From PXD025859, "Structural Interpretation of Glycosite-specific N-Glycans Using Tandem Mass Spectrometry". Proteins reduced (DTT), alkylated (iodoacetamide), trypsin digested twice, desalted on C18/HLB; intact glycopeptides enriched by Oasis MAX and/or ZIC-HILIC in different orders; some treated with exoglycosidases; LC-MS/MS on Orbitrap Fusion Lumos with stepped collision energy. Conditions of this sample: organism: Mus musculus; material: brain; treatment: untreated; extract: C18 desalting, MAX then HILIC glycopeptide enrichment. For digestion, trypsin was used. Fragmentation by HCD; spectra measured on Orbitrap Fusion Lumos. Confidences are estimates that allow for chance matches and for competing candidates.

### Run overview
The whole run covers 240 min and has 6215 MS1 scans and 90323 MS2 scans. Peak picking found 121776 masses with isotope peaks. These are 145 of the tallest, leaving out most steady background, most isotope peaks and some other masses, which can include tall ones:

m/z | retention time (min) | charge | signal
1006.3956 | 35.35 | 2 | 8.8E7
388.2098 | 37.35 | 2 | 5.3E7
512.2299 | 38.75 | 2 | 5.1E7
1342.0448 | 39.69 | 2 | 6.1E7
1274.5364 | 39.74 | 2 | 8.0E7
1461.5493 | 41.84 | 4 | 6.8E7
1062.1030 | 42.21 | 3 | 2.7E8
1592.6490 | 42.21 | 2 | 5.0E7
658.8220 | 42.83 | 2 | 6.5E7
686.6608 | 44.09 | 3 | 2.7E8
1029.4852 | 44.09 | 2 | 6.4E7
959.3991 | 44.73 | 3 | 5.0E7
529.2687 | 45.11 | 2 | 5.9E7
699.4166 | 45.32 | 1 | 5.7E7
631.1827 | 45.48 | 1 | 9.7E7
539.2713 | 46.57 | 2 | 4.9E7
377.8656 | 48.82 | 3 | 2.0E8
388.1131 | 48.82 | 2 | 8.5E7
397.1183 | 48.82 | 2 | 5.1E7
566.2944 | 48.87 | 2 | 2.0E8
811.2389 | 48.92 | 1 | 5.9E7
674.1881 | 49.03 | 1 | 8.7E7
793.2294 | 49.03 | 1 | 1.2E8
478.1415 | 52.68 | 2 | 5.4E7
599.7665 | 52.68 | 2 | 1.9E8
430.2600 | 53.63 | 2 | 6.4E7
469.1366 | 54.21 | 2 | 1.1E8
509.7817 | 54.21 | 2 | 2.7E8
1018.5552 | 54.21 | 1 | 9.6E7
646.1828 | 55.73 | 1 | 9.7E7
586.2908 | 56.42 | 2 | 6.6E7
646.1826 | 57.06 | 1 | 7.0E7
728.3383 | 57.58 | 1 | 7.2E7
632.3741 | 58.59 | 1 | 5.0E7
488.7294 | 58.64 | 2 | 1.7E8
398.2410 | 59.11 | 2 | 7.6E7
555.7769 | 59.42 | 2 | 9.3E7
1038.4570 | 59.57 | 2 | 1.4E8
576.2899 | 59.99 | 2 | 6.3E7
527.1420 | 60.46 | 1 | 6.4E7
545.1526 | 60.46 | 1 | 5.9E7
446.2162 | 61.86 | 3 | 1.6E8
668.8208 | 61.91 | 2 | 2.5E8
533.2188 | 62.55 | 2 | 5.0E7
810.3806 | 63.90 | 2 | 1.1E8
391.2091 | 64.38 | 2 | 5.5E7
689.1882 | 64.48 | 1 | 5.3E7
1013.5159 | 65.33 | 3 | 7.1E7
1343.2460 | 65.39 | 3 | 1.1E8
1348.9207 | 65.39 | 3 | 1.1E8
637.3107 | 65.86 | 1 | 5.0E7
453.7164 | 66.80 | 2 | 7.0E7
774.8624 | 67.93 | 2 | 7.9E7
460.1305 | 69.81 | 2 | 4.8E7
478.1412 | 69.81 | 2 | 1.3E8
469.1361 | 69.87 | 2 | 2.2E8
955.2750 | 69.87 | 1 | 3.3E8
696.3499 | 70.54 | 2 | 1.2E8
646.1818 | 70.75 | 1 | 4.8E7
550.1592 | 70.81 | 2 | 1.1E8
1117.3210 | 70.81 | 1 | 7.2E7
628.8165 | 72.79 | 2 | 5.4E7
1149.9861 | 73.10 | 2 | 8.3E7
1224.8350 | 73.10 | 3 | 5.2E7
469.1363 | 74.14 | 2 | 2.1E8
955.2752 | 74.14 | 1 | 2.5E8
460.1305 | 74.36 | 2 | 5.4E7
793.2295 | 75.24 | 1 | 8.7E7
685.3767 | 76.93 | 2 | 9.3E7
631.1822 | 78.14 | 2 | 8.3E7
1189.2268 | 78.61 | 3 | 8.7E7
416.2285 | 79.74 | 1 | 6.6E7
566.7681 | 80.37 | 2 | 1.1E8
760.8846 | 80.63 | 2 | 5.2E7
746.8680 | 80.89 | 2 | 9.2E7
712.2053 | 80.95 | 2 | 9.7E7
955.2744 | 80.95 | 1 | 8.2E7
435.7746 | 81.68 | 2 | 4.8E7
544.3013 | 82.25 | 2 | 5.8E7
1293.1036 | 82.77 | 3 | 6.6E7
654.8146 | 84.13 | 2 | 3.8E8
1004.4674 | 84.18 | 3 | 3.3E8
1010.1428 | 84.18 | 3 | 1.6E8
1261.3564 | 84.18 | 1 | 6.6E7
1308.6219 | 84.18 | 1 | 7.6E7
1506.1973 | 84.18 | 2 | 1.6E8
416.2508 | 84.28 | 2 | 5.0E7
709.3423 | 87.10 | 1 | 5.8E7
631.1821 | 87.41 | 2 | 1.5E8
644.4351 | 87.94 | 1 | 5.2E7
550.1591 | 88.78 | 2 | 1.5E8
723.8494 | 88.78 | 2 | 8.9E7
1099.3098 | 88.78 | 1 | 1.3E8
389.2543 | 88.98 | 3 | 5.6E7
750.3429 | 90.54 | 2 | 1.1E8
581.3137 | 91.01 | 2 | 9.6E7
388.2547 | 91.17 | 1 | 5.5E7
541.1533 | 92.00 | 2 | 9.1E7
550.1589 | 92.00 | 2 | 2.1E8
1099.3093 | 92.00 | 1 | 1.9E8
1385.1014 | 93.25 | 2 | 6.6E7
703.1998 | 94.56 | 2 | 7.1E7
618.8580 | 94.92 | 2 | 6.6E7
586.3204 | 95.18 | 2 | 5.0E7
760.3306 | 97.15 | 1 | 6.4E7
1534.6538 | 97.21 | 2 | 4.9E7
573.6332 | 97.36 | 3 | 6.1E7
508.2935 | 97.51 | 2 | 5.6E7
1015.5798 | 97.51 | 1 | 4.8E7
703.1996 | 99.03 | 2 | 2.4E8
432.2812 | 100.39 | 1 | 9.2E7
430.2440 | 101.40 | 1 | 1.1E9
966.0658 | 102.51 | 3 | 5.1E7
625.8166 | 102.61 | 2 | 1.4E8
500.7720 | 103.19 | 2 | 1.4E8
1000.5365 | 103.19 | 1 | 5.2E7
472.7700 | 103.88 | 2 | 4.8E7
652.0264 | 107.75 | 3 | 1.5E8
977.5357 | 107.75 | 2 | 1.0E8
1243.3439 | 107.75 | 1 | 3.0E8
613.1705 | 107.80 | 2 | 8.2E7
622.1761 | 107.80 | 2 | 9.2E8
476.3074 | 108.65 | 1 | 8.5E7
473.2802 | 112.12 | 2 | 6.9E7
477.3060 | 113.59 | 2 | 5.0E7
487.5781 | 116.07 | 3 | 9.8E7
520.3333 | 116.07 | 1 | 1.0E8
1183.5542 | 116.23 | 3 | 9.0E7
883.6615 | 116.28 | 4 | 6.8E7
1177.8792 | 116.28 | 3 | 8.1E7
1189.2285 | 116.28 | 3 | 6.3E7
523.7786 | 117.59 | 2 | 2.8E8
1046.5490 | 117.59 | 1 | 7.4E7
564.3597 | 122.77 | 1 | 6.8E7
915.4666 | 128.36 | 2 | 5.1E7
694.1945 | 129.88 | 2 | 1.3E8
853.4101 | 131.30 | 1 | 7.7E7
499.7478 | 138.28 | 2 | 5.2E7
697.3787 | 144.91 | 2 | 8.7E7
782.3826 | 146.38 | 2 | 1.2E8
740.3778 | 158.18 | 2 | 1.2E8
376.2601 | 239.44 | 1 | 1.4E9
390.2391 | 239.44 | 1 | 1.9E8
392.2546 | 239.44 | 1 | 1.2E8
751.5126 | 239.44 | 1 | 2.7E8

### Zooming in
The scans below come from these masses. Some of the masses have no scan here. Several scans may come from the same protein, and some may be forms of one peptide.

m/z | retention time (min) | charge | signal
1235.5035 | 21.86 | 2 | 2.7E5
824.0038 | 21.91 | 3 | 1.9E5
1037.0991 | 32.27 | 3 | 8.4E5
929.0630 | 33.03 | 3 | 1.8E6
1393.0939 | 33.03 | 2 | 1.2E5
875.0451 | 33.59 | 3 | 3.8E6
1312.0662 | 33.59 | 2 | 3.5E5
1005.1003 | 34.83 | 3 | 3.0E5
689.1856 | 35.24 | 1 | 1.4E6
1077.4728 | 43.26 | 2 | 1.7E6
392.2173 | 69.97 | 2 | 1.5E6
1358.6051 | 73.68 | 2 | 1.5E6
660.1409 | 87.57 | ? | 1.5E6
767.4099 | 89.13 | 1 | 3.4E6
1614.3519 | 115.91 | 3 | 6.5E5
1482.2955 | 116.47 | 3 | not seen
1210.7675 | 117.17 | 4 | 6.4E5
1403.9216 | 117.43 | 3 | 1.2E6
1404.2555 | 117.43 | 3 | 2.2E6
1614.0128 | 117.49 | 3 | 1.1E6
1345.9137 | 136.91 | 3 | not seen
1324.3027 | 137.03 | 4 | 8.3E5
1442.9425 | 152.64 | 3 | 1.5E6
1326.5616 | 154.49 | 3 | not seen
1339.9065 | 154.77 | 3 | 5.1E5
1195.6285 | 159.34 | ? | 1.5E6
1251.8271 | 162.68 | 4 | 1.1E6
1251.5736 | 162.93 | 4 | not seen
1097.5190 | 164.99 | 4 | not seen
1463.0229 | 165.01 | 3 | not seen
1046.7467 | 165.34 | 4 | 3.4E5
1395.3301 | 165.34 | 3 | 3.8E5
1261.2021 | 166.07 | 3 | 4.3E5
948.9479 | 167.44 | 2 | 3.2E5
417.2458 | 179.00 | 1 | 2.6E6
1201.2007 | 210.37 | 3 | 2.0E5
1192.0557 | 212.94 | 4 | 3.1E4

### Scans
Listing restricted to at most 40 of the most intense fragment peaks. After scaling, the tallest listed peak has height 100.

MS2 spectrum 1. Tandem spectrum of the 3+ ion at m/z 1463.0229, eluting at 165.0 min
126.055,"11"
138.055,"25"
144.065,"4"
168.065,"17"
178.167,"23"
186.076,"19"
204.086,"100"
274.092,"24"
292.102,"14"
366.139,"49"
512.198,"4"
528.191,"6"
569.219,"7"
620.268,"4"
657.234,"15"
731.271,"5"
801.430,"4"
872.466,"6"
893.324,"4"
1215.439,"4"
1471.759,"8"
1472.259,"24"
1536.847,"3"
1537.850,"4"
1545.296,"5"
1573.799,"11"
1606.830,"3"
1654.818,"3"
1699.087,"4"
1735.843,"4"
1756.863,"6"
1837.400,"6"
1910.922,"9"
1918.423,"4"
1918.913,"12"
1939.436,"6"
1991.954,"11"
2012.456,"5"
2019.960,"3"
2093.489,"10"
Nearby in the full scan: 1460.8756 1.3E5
Peak assignments: none
Rank 1: none found

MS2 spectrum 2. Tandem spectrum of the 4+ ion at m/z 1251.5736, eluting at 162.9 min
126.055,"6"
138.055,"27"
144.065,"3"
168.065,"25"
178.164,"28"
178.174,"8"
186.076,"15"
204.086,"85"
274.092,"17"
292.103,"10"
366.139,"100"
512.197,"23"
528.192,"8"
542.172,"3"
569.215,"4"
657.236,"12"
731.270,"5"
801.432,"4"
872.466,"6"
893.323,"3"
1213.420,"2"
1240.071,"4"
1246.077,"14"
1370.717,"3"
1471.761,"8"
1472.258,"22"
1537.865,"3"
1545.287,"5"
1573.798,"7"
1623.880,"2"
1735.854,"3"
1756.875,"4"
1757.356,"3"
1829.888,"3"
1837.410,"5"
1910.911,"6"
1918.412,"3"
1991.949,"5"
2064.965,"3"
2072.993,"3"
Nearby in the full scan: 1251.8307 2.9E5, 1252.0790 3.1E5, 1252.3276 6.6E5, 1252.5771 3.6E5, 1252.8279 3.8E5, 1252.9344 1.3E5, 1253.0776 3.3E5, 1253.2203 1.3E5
Peak assignments: none
Rank 1: unidentified

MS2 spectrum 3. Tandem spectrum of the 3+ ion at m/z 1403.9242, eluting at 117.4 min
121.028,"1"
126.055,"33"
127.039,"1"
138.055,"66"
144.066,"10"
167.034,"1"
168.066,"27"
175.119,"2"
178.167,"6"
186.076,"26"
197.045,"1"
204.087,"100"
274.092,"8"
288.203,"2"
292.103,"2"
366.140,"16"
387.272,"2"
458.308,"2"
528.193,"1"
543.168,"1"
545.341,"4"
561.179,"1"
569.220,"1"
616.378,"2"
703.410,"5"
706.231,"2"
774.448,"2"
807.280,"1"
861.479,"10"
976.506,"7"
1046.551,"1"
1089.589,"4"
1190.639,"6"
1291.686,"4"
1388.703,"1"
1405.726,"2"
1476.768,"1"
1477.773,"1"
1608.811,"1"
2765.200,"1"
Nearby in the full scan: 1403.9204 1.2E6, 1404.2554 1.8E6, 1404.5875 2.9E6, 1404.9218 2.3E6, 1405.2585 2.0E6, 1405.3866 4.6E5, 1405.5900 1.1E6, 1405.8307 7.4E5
Peak assignments: none
Rank 1: none found

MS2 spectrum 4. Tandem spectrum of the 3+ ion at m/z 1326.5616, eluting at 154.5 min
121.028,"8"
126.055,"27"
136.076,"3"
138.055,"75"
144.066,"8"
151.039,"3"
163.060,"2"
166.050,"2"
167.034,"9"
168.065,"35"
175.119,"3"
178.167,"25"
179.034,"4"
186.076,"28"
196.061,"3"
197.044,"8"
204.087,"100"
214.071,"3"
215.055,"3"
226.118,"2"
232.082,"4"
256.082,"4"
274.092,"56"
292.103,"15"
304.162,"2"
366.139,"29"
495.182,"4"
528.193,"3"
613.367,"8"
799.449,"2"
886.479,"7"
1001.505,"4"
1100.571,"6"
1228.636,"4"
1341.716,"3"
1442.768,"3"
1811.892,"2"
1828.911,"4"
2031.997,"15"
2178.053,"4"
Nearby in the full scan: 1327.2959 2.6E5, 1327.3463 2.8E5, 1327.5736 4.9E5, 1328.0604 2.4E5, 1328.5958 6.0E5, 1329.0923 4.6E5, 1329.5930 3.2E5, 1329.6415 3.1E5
Peak assignments:
175.119,y1 +R
304.162,y2 +E
613.367,y5 +PVI
799.449,y6 +W
886.479,y7 +S
1001.505,y8 +D
1100.571,y9 +V
1228.636,y10 +Q
1341.716,y11 +L
1442.768,y12 +T
138.055,HexNAc fragment oxonium
144.066,HexNAc fragment oxonium
168.065,HexNAc-2H2O oxonium
186.076,HexNAc-H2O oxonium
204.087,HexNAc oxonium
274.092,NeuAc-H2O oxonium
292.103,NeuAc oxonium
366.139,HexHexNAc oxonium
528.193,Hex2HexNAc oxonium
1828.911,Y0
2031.997,Y1
2178.053,Y1+Fuc
Rank 1: SGGN(HexNAc3Hex5Fuc1NeuAc2)ATLQVDSWPVIER picked at isotope +1 [high, 90%]
From: Neurexin-1 (Nrxn1, Q9CS84)

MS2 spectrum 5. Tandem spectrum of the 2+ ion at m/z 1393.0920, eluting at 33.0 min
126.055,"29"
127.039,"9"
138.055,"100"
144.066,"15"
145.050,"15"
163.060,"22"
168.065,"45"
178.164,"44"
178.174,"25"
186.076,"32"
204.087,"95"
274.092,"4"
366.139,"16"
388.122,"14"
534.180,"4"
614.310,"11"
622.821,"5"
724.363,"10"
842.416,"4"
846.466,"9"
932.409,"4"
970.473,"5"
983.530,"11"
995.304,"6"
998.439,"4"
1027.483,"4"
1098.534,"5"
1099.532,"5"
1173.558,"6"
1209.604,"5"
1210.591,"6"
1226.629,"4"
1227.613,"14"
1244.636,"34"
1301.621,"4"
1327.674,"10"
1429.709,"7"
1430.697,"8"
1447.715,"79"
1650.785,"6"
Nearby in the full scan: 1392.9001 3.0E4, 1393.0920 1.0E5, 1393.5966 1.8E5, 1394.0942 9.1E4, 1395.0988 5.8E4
Peak assignments:
846.466,y7
983.530,y8 +H
842.416,b7
970.473,b8 +Q
1098.534,b9 +Q
138.055,HexNAc fragment oxonium
144.066,HexNAc fragment oxonium
168.065,HexNAc-2H2O oxonium
186.076,HexNAc-H2O oxonium
204.087,HexNAc oxonium
366.139,HexHexNAc oxonium
622.821,Y0++
724.363,Y1++
1244.636,Y0
1447.715,Y1
1650.785,Y2
1099.532,b9 M+1
Rank 1: FN(HexNAc2Hex7)HTQTIQQK [high, 90%]
From: Neuronal cell adhesion molecule (Nrcam, Q810U4) (or a close relative)

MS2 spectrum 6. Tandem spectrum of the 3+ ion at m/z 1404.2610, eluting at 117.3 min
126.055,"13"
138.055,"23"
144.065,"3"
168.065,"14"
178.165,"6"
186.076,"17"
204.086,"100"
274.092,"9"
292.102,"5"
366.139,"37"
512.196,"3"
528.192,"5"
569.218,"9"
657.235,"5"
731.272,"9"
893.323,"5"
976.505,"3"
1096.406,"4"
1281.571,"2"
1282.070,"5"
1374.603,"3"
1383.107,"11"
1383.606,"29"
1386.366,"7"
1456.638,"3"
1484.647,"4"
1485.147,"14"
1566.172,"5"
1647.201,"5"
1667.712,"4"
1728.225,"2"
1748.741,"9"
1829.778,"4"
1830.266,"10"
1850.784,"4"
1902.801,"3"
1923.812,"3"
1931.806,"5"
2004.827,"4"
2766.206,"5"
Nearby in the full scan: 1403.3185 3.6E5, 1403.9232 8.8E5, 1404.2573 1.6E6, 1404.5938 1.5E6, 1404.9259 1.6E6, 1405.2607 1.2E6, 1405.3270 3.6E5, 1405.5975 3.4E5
Peak assignments: none
Rank 1: no peptide assigned

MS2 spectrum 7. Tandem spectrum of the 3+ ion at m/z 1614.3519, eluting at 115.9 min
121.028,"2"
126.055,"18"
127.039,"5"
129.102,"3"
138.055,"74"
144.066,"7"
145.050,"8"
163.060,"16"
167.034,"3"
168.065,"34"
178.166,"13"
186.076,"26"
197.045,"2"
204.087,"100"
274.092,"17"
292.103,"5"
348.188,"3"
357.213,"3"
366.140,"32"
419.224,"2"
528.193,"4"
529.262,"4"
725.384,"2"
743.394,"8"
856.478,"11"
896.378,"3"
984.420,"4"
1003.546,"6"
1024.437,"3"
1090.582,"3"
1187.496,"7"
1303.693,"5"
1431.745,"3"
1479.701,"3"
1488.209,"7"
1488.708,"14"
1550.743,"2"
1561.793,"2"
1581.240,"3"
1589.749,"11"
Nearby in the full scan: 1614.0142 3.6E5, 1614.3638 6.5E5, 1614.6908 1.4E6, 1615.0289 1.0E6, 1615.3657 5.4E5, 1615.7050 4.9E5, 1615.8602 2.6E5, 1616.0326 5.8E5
Peak assignments:
348.188,y3 +SNK
419.224,y4 +A
984.420,y8
357.213,b3 +KID
529.262,b5 +GD
743.394,b7 +TI
856.478,b8 +I
1003.546,b9 +F
1090.582,b10 +S
1303.693,b12 +NV
1431.745,b13 +Q
129.102,y1-H2O
725.384,b7-H2O
138.055,HexNAc fragment oxonium
144.066,HexNAc fragment oxonium
168.065,HexNAc-2H2O oxonium
186.076,HexNAc-H2O oxonium
204.087,HexNAc oxonium
366.140,HexHexNAc oxonium
528.193,Hex2HexNAc oxonium
1488.209,Y0++
1589.749,Y1++
1488.708,Y0++ M+1
Rank 1: KIDGDTIIFSNVQESSSAVYQC(cam)NASNK, glycosylated (about 1865 Da of glycan, composition uncertain), taking the precursor as the M+1 isotope peak [high, 90%]
From: Neuronal cell adhesion molecule (Nrcam, Q810U4)

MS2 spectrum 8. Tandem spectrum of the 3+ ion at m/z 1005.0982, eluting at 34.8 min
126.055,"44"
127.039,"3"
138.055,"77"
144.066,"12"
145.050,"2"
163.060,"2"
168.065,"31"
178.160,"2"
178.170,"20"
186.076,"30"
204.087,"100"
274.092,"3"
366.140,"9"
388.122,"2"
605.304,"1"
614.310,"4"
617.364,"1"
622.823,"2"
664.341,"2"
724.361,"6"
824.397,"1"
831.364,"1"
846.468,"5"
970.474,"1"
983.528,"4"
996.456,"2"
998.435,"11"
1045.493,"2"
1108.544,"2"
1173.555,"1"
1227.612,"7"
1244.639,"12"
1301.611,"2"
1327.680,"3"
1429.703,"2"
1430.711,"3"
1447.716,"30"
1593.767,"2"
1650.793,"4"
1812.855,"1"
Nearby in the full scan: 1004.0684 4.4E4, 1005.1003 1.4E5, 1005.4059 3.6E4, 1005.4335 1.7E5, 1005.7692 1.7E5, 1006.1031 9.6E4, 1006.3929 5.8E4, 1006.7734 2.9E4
Peak assignments:
617.364,y5
846.468,y7 +TQ
983.528,y8 +H
970.474,b8
824.397,b7-H2O
138.055,HexNAc fragment oxonium
144.066,HexNAc fragment oxonium
168.065,HexNAc-2H2O oxonium
186.076,HexNAc-H2O oxonium
204.087,HexNAc oxonium
366.140,HexHexNAc oxonium
622.823,Y0++
724.361,Y1++
1244.639,Y0
1447.716,Y1
1593.767,Y1+Fuc
1650.793,Y2
1812.855,Y3
Rank 1: FN(HexNAc4Hex5Fuc1)HTQTIQQK [high, 90%]
From: Neuronal cell adhesion molecule (Nrcam, Q810U4) (or a close relative)

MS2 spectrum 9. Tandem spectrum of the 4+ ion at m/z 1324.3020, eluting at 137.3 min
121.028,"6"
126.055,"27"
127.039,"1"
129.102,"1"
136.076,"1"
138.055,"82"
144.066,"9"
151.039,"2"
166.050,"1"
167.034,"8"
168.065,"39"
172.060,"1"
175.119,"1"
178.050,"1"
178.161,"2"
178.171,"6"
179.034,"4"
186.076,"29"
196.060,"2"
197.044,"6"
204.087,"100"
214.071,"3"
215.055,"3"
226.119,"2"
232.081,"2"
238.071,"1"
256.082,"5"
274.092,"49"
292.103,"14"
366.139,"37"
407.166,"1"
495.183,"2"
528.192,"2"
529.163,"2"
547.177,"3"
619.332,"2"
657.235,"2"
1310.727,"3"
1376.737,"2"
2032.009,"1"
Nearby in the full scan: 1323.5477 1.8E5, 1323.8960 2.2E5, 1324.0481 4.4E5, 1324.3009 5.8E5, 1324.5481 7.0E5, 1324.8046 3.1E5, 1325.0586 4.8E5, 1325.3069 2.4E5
Peak assignments: none
Rank 1: unassigned

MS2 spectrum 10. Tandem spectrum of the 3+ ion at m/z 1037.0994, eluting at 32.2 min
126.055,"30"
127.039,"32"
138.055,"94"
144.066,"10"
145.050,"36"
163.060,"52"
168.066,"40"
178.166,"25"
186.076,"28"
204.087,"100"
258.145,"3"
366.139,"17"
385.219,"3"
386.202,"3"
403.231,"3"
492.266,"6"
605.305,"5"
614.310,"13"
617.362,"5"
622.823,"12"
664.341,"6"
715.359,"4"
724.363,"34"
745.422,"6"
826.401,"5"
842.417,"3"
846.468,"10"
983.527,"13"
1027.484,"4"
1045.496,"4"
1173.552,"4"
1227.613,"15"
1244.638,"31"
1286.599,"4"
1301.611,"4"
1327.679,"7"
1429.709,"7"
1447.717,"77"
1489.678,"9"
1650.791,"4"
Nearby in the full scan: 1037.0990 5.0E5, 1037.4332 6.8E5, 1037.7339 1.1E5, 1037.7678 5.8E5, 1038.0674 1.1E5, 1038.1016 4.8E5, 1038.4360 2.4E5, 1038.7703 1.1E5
Peak assignments:
403.231,y3 +QQK
617.362,y5 +TI
745.422,y6 +Q
846.468,y7 +T
983.527,y8 +H
492.266,y8++
842.417,b7
258.145,y2-NH3
385.219,y3-H2O
386.202,y3-NH3
138.055,HexNAc fragment oxonium
144.066,HexNAc fragment oxonium
168.066,HexNAc-2H2O oxonium
186.076,HexNAc-H2O oxonium
204.087,HexNAc oxonium
366.139,HexHexNAc oxonium
622.823,Y0++
724.363,Y1++
1244.638,Y0
1447.717,Y1
1650.791,Y2
Rank 1: FN(HexNAc2Hex9)HTQTIQQK [high, 90%]
From: Neuronal cell adhesion molecule (Nrcam, Q810U4) (or a close relative)

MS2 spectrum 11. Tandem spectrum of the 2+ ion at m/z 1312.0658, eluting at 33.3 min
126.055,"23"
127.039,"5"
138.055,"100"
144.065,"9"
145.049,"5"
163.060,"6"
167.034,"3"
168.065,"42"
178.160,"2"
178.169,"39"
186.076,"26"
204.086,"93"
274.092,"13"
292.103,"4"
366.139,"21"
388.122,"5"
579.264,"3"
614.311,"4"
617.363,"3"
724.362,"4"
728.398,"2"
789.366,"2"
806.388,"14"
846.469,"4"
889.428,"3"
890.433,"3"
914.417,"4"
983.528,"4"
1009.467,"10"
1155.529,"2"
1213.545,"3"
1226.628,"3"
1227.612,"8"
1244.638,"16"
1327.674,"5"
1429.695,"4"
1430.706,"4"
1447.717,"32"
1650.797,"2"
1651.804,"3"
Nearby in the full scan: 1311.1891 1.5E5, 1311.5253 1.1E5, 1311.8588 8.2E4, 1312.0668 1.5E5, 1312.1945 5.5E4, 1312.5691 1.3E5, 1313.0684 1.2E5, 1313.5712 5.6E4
Peak assignments:
617.363,y5
846.469,y7 +TQ
983.528,y8 +H
728.398,y6-NH3
138.055,HexNAc fragment oxonium
144.065,HexNAc fragment oxonium
168.065,HexNAc-2H2O oxonium
186.076,HexNAc-H2O oxonium
204.086,HexNAc oxonium
366.139,HexHexNAc oxonium
724.362,Y1++
1244.638,Y0
1447.717,Y1
1650.797,Y2
1651.804,Y2 M+1
Rank 1: FNHTQTIQQK, glycosylated (about 1378 Da of glycan, composition uncertain) [high, 90%]
From: Neuronal cell adhesion molecule (Nrcam, Q810U4) (or a close relative)

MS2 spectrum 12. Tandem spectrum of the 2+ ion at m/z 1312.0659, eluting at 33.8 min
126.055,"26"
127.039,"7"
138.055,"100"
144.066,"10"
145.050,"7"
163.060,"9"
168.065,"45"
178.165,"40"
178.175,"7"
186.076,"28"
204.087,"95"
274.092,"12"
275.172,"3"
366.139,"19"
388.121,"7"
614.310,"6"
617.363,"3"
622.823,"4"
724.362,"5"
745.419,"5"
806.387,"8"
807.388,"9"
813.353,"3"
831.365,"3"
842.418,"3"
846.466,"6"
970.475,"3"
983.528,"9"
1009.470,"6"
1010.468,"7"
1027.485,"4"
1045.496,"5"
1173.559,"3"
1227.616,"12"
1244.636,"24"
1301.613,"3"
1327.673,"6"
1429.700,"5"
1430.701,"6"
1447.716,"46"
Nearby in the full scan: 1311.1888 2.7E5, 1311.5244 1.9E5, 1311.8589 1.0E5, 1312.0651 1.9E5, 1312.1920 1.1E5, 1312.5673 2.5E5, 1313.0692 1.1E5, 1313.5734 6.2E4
Peak assignments:
275.172,y2 +QK
617.363,y5 +TIQ
745.419,y6 +Q
846.466,y7 +T
983.528,y8 +H
842.418,b7
970.475,b8 +Q
138.055,HexNAc fragment oxonium
144.066,HexNAc fragment oxonium
168.065,HexNAc-2H2O oxonium
186.076,HexNAc-H2O oxonium
204.087,HexNAc oxonium
366.139,HexHexNAc oxonium
622.823,Y0++
724.362,Y1++
1244.636,Y0
1447.716,Y1
Rank 1: FNHTQTIQQK with an N-glycan of about 1378 Da, composition not settled [high, 90%]
From: Neuronal cell adhesion molecule (Nrcam, Q810U4) (or a close relative)

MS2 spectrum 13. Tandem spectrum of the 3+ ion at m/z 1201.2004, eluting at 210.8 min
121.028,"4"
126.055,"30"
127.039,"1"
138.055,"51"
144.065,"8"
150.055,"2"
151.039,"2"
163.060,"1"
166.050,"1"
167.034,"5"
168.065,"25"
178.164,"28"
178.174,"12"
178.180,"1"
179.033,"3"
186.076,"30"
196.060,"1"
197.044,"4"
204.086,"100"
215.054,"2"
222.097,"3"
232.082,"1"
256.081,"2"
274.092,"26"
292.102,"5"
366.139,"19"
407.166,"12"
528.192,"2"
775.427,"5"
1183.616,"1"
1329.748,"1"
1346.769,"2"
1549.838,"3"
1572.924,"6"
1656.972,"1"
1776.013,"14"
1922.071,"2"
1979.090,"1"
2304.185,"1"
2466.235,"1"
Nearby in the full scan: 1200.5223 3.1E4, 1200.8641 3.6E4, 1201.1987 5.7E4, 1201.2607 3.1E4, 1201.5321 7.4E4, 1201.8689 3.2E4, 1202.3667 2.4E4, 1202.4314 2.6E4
Peak assignments: none
Rank 1: unknown

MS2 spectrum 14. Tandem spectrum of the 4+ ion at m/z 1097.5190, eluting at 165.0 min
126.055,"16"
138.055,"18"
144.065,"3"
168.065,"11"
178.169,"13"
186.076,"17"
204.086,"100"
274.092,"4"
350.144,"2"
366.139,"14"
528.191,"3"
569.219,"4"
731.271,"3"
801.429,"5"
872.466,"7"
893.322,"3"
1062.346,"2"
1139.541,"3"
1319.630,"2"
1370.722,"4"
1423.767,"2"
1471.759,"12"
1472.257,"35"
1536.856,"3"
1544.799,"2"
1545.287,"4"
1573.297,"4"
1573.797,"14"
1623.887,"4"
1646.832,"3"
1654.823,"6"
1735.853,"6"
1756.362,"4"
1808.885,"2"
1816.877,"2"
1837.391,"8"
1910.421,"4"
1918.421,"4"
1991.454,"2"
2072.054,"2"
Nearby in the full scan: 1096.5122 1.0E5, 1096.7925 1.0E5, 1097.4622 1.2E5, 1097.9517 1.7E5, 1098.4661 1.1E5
Peak assignments:
801.429,b7
872.466,b8 +A
1423.767,b13
1536.856,b14 +L
1623.887,b15 +S
138.055,HexNAc fragment oxonium
144.065,HexNAc fragment oxonium
168.065,HexNAc-2H2O oxonium
186.076,HexNAc-H2O oxonium
204.086,HexNAc oxonium
366.139,HexHexNAc oxonium
528.191,Hex2HexNAc oxonium
1471.759,Y1++
1544.799,Y1+Fuc++
1573.297,Y2++
1472.257,Y1++ M+1
1573.797,Y2++ M+1
Rank 1: AAPYWIVAPQNLVLSPGENGTLIC(cam)R with an N-glycan of about 1648 Da, composition not settled [high, 90%]
From: Neuronal cell adhesion molecule (Nrcam, Q810U4)

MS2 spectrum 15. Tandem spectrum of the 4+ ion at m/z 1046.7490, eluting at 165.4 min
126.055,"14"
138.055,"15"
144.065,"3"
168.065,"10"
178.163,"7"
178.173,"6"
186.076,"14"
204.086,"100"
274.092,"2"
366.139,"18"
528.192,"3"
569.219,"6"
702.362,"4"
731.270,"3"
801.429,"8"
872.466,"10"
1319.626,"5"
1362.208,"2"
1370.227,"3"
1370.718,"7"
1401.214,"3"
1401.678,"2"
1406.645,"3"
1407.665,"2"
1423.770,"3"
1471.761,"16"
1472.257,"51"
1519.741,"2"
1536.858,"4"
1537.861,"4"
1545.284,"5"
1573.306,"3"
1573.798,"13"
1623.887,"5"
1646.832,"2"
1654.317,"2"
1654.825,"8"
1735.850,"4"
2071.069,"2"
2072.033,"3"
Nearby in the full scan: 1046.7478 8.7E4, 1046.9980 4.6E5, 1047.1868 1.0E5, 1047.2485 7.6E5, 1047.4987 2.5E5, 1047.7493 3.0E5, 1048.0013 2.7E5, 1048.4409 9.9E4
Peak assignments:
702.362,b6
801.429,b7 +V
872.466,b8 +A
1423.770,b13
1536.858,b14 +L
1623.887,b15 +S
138.055,HexNAc fragment oxonium
144.065,HexNAc fragment oxonium
168.065,HexNAc-2H2O oxonium
186.076,HexNAc-H2O oxonium
204.086,HexNAc oxonium
366.139,HexHexNAc oxonium
528.192,Hex2HexNAc oxonium
1370.227,Y0++
1471.761,Y1++
1573.306,Y2++
1654.317,Y3++
1370.718,Y0++ M+1
1472.257,Y1++ M+1
1537.861,b14 M+1
1654.825,Y3++ M+1
Rank 1: AAPYWIVAPQNLVLSPGEN(HexNAc4Hex3Fuc1)GTLIC(cam)R [high, 90%]
From: Neuronal cell adhesion molecule (Nrcam, Q810U4)

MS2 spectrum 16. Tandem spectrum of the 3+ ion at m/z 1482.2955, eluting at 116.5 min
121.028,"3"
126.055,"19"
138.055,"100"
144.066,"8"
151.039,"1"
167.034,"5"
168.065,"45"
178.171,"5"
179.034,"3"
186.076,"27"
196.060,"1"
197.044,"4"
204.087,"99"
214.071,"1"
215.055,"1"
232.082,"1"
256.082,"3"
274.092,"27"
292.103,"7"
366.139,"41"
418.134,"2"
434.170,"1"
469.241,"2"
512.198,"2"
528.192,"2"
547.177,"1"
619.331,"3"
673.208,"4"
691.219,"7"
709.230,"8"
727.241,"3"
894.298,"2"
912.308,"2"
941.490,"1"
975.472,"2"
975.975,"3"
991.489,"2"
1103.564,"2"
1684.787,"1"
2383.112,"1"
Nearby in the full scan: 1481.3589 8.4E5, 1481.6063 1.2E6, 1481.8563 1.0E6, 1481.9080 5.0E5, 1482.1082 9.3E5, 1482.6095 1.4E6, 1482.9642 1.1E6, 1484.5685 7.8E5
Peak assignments: none
Rank 1: none found

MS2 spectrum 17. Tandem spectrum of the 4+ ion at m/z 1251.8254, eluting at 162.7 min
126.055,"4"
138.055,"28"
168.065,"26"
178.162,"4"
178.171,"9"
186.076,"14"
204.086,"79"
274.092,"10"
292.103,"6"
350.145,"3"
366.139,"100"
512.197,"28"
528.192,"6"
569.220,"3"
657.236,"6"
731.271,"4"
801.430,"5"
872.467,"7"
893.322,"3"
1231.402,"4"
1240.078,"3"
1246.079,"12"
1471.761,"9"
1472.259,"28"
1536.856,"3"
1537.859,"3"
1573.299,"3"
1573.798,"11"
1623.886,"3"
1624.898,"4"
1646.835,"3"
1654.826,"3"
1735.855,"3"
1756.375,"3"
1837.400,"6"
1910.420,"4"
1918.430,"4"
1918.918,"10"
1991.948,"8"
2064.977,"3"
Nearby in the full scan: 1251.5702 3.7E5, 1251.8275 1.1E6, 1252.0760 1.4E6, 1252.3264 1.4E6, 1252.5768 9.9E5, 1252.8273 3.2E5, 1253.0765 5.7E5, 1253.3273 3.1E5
Peak assignments: none
Rank 1: unknown

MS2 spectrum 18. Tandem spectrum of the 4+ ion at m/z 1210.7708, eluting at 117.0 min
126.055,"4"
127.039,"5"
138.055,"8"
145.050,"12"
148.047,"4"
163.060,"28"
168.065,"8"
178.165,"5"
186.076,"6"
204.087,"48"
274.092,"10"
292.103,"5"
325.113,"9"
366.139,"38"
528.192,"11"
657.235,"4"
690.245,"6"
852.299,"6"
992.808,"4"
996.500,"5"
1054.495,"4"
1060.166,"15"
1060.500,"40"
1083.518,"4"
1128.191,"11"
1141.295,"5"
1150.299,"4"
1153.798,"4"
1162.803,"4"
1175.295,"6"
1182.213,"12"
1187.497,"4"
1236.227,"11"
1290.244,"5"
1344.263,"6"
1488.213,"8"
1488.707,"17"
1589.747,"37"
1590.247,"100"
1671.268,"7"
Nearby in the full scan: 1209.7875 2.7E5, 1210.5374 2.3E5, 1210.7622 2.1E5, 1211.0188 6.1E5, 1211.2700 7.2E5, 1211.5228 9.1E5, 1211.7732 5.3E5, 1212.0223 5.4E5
Peak assignments: none
Rank 1: no reliable match

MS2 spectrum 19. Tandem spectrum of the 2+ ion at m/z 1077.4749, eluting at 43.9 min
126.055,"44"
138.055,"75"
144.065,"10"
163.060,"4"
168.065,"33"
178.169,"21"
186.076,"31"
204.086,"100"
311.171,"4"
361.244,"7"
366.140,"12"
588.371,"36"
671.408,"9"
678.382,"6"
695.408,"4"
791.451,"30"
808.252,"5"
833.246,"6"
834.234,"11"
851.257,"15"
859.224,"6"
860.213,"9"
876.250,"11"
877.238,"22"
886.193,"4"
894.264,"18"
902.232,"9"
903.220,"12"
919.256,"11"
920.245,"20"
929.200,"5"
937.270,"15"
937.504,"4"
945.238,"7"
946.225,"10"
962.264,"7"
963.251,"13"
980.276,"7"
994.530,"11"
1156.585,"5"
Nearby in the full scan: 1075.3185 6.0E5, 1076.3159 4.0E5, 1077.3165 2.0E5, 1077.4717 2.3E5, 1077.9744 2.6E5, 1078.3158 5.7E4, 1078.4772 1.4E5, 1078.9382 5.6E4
Peak assignments:
937.504,y8
Rank 1: EDDGTFGEYSDAEDHKPLK picked at isotope +1 [low, 60%]
From: Neuronal cell adhesion molecule (Nrcam, Q810U4) (or a close relative), if the peptide is right

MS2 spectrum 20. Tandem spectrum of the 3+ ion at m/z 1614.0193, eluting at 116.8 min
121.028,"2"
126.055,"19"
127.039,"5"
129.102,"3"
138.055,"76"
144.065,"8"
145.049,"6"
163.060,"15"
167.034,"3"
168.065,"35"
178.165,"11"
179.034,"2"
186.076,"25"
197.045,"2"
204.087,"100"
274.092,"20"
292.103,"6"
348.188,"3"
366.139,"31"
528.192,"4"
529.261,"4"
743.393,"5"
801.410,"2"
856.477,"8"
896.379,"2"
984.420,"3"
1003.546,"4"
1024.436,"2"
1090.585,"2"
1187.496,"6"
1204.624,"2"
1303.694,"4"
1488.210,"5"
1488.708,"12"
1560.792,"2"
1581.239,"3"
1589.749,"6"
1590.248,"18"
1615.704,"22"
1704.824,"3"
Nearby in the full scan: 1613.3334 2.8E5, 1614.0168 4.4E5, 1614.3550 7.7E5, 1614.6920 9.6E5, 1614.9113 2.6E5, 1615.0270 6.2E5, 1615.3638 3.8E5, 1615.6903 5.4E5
Peak assignments:
348.188,y3 +SNK
984.420,y8
529.261,b5
743.393,b7 +TI
856.477,b8 +I
1003.546,b9 +F
1090.585,b10 +S
1204.624,b11 +N
1303.694,b12 +V
1560.792,b14 +QE
129.102,y1-H2O
138.055,HexNAc fragment oxonium
144.065,HexNAc fragment oxonium
168.065,HexNAc-2H2O oxonium
186.076,HexNAc-H2O oxonium
204.087,HexNAc oxonium
366.139,HexHexNAc oxonium
528.192,Hex2HexNAc oxonium
1488.210,Y0++
1589.749,Y1++
1488.708,Y0++ M+1
1590.248,Y1++ M+1
Rank 1: KIDGDTIIFSNVQESSSAVYQC(cam)NASNK plus an N-glycan near 1865 Da; its composition is open [high, 90%]
From: Neuronal cell adhesion molecule (Nrcam, Q810U4)

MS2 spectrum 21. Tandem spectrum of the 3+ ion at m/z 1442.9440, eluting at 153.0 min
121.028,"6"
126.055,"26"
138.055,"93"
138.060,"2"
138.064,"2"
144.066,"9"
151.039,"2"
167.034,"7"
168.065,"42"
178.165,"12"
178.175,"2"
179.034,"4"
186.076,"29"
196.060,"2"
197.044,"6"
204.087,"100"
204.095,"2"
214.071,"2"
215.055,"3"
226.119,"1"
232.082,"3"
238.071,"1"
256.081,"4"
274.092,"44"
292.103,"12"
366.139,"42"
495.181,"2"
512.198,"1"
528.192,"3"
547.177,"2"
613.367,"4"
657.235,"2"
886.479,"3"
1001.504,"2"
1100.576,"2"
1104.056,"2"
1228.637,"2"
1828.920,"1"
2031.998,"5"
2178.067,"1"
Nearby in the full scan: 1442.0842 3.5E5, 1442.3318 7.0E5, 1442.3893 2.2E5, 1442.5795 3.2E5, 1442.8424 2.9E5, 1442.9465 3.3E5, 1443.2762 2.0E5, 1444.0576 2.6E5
Peak assignments:
613.367,y5
886.479,y7 +SW
1001.504,y8 +D
1100.576,y9 +V
1228.637,y10 +Q
138.055,HexNAc fragment oxonium
144.066,HexNAc fragment oxonium
168.065,HexNAc-2H2O oxonium
186.076,HexNAc-H2O oxonium
204.087,HexNAc oxonium
366.139,HexHexNAc oxonium
512.198,HexHexNAcFuc oxonium
528.192,Hex2HexNAc oxonium
1828.920,Y0
2031.998,Y1
2178.067,Y1+Fuc
Rank 1: SGGNATLQVDSWPVIER, glycosylated (about 2497 Da of glycan, composition uncertain), taking the precursor as the M+1 isotope peak [high, 90%]
From: Neurexin-1 (Nrxn1, Q9CS84)

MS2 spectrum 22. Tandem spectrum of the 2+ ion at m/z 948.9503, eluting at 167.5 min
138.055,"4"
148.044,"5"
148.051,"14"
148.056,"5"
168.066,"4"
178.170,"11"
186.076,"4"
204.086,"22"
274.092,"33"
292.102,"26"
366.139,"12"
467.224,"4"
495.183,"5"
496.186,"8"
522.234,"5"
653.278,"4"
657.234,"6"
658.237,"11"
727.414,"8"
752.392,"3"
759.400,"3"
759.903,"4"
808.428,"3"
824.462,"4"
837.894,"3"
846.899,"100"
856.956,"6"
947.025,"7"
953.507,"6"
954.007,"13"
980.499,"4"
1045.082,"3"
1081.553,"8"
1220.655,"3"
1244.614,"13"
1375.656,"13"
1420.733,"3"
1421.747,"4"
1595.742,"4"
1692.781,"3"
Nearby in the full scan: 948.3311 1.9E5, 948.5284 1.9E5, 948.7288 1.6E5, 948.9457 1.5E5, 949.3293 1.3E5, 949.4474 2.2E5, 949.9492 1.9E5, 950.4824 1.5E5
Peak assignments:
467.224,y3 +YER
752.392,y6 +ATI
980.499,y8 +DL
1081.553,y9 +T
1244.614,y10 +Y
1375.656,y11 +M
1595.742,y13 +GY
1692.781,y14 +P
846.899,y14++
522.234,b5
653.278,b6 +M
837.894,y14-H2O++
Rank 1: GFPGYMYTDLATIYER [very high, 99%]
From: V-type proton ATPase subunit B, brain isoform (Atp6v1b2, P62814) (or a close relative)

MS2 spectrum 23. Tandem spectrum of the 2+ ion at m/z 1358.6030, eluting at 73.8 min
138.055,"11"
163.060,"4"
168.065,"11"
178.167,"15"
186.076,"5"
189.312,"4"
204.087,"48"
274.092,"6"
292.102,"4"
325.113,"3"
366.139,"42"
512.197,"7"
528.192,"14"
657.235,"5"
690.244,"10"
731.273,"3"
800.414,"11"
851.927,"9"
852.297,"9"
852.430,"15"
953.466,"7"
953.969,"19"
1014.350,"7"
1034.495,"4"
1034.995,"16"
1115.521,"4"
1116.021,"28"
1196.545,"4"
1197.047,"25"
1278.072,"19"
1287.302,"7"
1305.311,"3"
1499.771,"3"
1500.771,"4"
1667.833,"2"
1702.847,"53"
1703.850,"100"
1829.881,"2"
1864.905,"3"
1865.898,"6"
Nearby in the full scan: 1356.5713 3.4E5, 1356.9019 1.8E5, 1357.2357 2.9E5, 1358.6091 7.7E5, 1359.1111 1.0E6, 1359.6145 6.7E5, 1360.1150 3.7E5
Peak assignments: none
Rank 1: unassigned

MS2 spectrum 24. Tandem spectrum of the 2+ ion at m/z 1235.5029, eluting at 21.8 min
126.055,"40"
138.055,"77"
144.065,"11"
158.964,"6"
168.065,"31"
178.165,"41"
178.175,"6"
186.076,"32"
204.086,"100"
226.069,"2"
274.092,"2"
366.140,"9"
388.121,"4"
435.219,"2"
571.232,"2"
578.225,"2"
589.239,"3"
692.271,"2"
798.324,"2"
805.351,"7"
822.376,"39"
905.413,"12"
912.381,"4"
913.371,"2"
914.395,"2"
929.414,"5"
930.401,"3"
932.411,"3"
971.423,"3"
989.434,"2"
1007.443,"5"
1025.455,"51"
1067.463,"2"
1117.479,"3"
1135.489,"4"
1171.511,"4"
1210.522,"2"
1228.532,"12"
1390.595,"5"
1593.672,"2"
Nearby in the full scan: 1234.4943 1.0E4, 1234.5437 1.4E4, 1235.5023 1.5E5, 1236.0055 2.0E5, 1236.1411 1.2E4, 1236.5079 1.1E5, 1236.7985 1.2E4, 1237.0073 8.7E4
Peak assignments:
435.219,y4
589.239,b5
578.225,y5-NH3
692.271,y6-NH3
571.232,b5-H2O
138.055,HexNAc fragment oxonium
144.065,HexNAc fragment oxonium
168.065,HexNAc-2H2O oxonium
186.076,HexNAc-H2O oxonium
204.086,HexNAc oxonium
366.140,HexHexNAc oxonium
822.376,Y0
1025.455,Y1
1171.511,Y1+Fuc
1228.532,Y2
1390.595,Y3
Rank 1: INC(cam)N(HexNAc5Hex3Fuc1)SSK [high, 90%]
From: Neurexin-1 (Nrxn1, Q9CS84) (or a close relative)

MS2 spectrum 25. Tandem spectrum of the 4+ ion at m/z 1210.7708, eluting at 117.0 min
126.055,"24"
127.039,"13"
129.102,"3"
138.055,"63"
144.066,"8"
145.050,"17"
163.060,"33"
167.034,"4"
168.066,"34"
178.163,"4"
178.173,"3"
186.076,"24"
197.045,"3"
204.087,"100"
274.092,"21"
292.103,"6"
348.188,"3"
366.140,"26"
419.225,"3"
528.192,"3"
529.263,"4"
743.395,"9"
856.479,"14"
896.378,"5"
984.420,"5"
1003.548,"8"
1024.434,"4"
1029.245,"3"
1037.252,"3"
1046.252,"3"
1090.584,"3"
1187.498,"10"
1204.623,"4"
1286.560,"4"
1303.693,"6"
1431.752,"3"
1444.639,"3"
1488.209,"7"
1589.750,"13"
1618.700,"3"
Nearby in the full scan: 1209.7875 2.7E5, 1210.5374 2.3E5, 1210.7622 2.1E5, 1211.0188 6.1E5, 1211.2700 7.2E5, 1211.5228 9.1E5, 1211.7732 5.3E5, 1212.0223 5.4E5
Peak assignments:
348.188,y3 +SNK
419.225,y4 +A
984.420,y8
529.263,b5
743.395,b7 +TI
856.479,b8 +I
1003.548,b9 +F
1090.584,b10 +S
1204.623,b11 +N
1303.693,b12 +V
1431.752,b13 +Q
129.102,y1-H2O
138.055,HexNAc fragment oxonium
144.066,HexNAc fragment oxonium
168.066,HexNAc-2H2O oxonium
186.076,HexNAc-H2O oxonium
204.087,HexNAc oxonium
366.140,HexHexNAc oxonium
528.192,Hex2HexNAc oxonium
1488.209,Y0++
1589.750,Y1++
Rank 1: KIDGDTIIFSNVQESSSAVYQC(cam)NASNK, glycosylated (about 1865 Da of glycan, composition uncertain) [high, 90%]
From: Neuronal cell adhesion molecule (Nrcam, Q810U4)

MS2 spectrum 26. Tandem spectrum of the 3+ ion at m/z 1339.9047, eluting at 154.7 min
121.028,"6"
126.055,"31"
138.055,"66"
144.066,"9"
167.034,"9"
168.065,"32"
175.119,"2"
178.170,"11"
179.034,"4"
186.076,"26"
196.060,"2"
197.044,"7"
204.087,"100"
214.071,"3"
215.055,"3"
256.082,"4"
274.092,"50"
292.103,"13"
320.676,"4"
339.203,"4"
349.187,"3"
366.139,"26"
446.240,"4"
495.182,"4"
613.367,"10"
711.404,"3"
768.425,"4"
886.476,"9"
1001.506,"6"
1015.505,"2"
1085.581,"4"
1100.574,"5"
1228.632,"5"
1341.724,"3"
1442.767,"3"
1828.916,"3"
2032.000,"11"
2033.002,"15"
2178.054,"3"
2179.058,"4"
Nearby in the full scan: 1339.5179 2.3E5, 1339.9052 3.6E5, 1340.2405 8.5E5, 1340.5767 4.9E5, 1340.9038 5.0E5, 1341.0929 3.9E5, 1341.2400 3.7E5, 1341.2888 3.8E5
Peak assignments:
175.119,y1 +R
613.367,y5
886.476,y7 +SW
1001.506,y8 +D
1100.574,y9 +V
1228.632,y10 +Q
1341.724,y11 +L
1442.767,y12 +T
138.055,HexNAc fragment oxonium
144.066,HexNAc fragment oxonium
168.065,HexNAc-2H2O oxonium
186.076,HexNAc-H2O oxonium
204.087,HexNAc oxonium
274.092,NeuAc-H2O oxonium
292.103,NeuAc oxonium
366.139,HexHexNAc oxonium
1828.916,Y0
2032.000,Y1
2178.054,Y1+Fuc
2033.002,Y1 M+1
2179.058,Y1+Fuc M+1
Rank 1: SGGN(HexNAc4Hex4Fuc1NeuAc2)ATLQVDSWPVIER [high, 90%]
From: Neurexin-1 (Nrxn1, Q9CS84)

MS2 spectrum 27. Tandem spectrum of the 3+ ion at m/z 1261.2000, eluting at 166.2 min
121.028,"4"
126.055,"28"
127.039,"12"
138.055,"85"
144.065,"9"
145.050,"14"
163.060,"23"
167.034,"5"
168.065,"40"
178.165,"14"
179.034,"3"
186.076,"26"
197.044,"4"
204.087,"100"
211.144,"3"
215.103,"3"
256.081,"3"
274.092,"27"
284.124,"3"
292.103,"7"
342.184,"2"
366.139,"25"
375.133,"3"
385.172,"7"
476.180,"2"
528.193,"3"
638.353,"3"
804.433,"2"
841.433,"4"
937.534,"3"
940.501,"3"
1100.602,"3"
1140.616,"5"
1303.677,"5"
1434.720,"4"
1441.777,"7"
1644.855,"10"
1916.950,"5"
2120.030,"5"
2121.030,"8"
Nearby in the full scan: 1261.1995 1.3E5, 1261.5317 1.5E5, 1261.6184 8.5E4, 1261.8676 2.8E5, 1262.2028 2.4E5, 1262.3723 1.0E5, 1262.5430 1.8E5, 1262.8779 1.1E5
Peak assignments:
638.353,y5
937.534,y8 +SLV
1100.602,y9 +Y
1441.777,y12 +PLM
215.103,b2 +VD
375.133,b3 +C(cam)
476.180,b4 +T
138.055,HexNAc fragment oxonium
144.065,HexNAc fragment oxonium
168.065,HexNAc-2H2O oxonium
186.076,HexNAc-H2O oxonium
204.087,HexNAc oxonium
366.139,HexHexNAc oxonium
528.193,Hex2HexNAc oxonium
1916.950,Y0
2120.030,Y1
211.144,int(PL)
342.184,int(PLM)
2121.030,Y1 M+1
Rank 1: VDC(cam)TPLMYSLVYNLTK plus an N-glycan near 1865 Da; its composition is open [high, 90%]
From: Glutamate carboxypeptidase 2 (Folh1, O35409) (or a close relative)

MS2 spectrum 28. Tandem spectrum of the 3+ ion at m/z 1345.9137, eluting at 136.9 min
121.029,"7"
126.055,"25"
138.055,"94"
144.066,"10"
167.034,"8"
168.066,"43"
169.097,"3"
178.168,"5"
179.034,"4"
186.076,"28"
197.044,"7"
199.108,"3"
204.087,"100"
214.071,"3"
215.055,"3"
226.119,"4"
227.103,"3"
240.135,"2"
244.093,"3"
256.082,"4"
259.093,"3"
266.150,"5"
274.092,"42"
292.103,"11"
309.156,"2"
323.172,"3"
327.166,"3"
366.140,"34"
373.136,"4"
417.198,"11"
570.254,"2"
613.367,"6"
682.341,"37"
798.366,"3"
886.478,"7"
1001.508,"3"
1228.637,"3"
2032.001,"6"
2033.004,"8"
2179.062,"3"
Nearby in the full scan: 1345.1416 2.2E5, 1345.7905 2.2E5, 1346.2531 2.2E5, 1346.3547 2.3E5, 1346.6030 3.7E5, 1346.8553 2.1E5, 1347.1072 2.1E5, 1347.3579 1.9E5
Peak assignments: none
Rank 1: no confident match

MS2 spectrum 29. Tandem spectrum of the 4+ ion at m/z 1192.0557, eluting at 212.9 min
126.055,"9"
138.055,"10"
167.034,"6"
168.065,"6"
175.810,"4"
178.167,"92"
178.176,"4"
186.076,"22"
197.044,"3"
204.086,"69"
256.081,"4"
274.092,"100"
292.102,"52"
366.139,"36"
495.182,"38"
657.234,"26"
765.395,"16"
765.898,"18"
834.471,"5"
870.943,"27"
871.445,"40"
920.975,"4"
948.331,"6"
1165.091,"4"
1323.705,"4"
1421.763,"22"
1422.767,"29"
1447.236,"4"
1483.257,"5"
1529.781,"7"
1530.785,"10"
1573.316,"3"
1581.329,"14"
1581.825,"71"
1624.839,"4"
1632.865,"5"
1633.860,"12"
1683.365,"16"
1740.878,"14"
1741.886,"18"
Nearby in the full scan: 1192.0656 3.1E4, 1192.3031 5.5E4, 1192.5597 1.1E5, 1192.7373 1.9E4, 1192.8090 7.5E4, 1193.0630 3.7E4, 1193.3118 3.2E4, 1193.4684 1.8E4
Peak assignments: none
Rank 1: unassigned

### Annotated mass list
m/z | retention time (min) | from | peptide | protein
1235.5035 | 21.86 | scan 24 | INC(cam)N(HexNAc5Hex3Fuc1)SSK | Nrxn1 (or a close relative)
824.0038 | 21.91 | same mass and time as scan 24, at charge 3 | INC(cam)N(HexNAc5Hex3Fuc1)SSK | Nrxn1 (or a close relative)
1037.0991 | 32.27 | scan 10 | FN(HexNAc2Hex9)HTQTIQQK | Nrcam (or a close relative)
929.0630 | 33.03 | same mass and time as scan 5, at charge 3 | FN(HexNAc2Hex7)HTQTIQQK | Nrcam (or a close relative)
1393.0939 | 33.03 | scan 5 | FN(HexNAc2Hex7)HTQTIQQK | Nrcam (or a close relative)
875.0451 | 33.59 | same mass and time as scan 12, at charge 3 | FNHTQTIQQK carrying about 1378 Da of N-glycan of unsettled composition | Nrcam (or a close relative)
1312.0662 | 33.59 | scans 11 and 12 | FNHTQTIQQK, glycosylated (about 1378 Da of glycan, composition uncertain) | Nrcam (or a close relative)
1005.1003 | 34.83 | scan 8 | FN(HexNAc4Hex5Fuc1)HTQTIQQK | Nrcam (or a close relative)
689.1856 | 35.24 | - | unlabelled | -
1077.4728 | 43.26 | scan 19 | EDDGTFGEYSDAEDHKPLK picked at isotope +1 (uncertain) | Nrcam (or a close relative), if the peptide is right
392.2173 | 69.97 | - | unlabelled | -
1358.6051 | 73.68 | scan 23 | unlabelled | -
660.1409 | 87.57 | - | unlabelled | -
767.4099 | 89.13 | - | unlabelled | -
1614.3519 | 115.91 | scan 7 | KIDGDTIIFSNVQESSSAVYQC(cam)NASNK, glycosylated (about 1865 Da of glycan, composition uncertain), taking the precursor as the M+1 isotope peak | Nrcam
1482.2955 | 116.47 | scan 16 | unlabelled | -
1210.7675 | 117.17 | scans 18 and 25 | KIDGDTIIFSNVQESSSAVYQC(cam)NASNK, glycosylated (about 1865 Da of glycan, composition uncertain) | Nrcam
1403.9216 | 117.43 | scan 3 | unlabelled | -
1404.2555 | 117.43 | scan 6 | unlabelled | -
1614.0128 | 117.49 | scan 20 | KIDGDTIIFSNVQESSSAVYQC(cam)NASNK, glycosylated (about 1865 Da of glycan, composition uncertain) | Nrcam
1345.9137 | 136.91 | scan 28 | unlabelled | -
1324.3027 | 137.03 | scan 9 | unlabelled | -
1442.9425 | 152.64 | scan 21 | SGGNATLQVDSWPVIER with an N-glycan of about 2497 Da, composition not settled, taking the precursor as the M+1 isotope peak | Nrxn1
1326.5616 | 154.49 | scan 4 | SGGN(HexNAc3Hex5Fuc1NeuAc2)ATLQVDSWPVIER picked at isotope +1 | Nrxn1
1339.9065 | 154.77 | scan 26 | SGGN(HexNAc4Hex4Fuc1NeuAc2)ATLQVDSWPVIER | Nrxn1
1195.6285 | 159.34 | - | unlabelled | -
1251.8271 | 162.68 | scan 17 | unlabelled | -
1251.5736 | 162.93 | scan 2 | unlabelled | -
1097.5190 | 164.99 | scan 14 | AAPYWIVAPQNLVLSPGENGTLIC(cam)R plus an N-glycan near 1648 Da; its composition is open | Nrcam
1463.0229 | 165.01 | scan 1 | unlabelled | -
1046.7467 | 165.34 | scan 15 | AAPYWIVAPQNLVLSPGEN(HexNAc4Hex3Fuc1)GTLIC(cam)R | Nrcam
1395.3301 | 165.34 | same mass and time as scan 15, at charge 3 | AAPYWIVAPQNLVLSPGEN(HexNAc4Hex3Fuc1)GTLIC(cam)R | Nrcam
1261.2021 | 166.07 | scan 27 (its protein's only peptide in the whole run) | VDC(cam)TPLMYSLVYNLTK, glycosylated (about 1865 Da of glycan, composition uncertain) | Folh1 (or a close relative) (rests on one peptide)
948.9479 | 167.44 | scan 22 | GFPGYMYTDLATIYER | Atp6v1b2 (or a close relative)
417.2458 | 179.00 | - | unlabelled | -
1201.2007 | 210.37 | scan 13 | unlabelled | -
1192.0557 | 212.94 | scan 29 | unlabelled | -

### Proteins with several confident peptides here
- Scans 4, 21, 24 and 26: 2 peptides of Neurexin-1 (Nrxn1, Q9CS84). These scans cover residues 794-800 and 1227-1243 of its 1514 residues. 1 of the peptides could also come from a close relative.
- Scans 5, 7, 8, 10, 11, 12, 14, 15, 20 and 25: 3 peptides of Neuronal cell adhesion molecule (Nrcam, Q810U4). These scans cover residues 216-225, 353-377 and 405-431 of its 1256 residues. 1 of the peptides could also come from a close relative. Scan 19 may belong here too.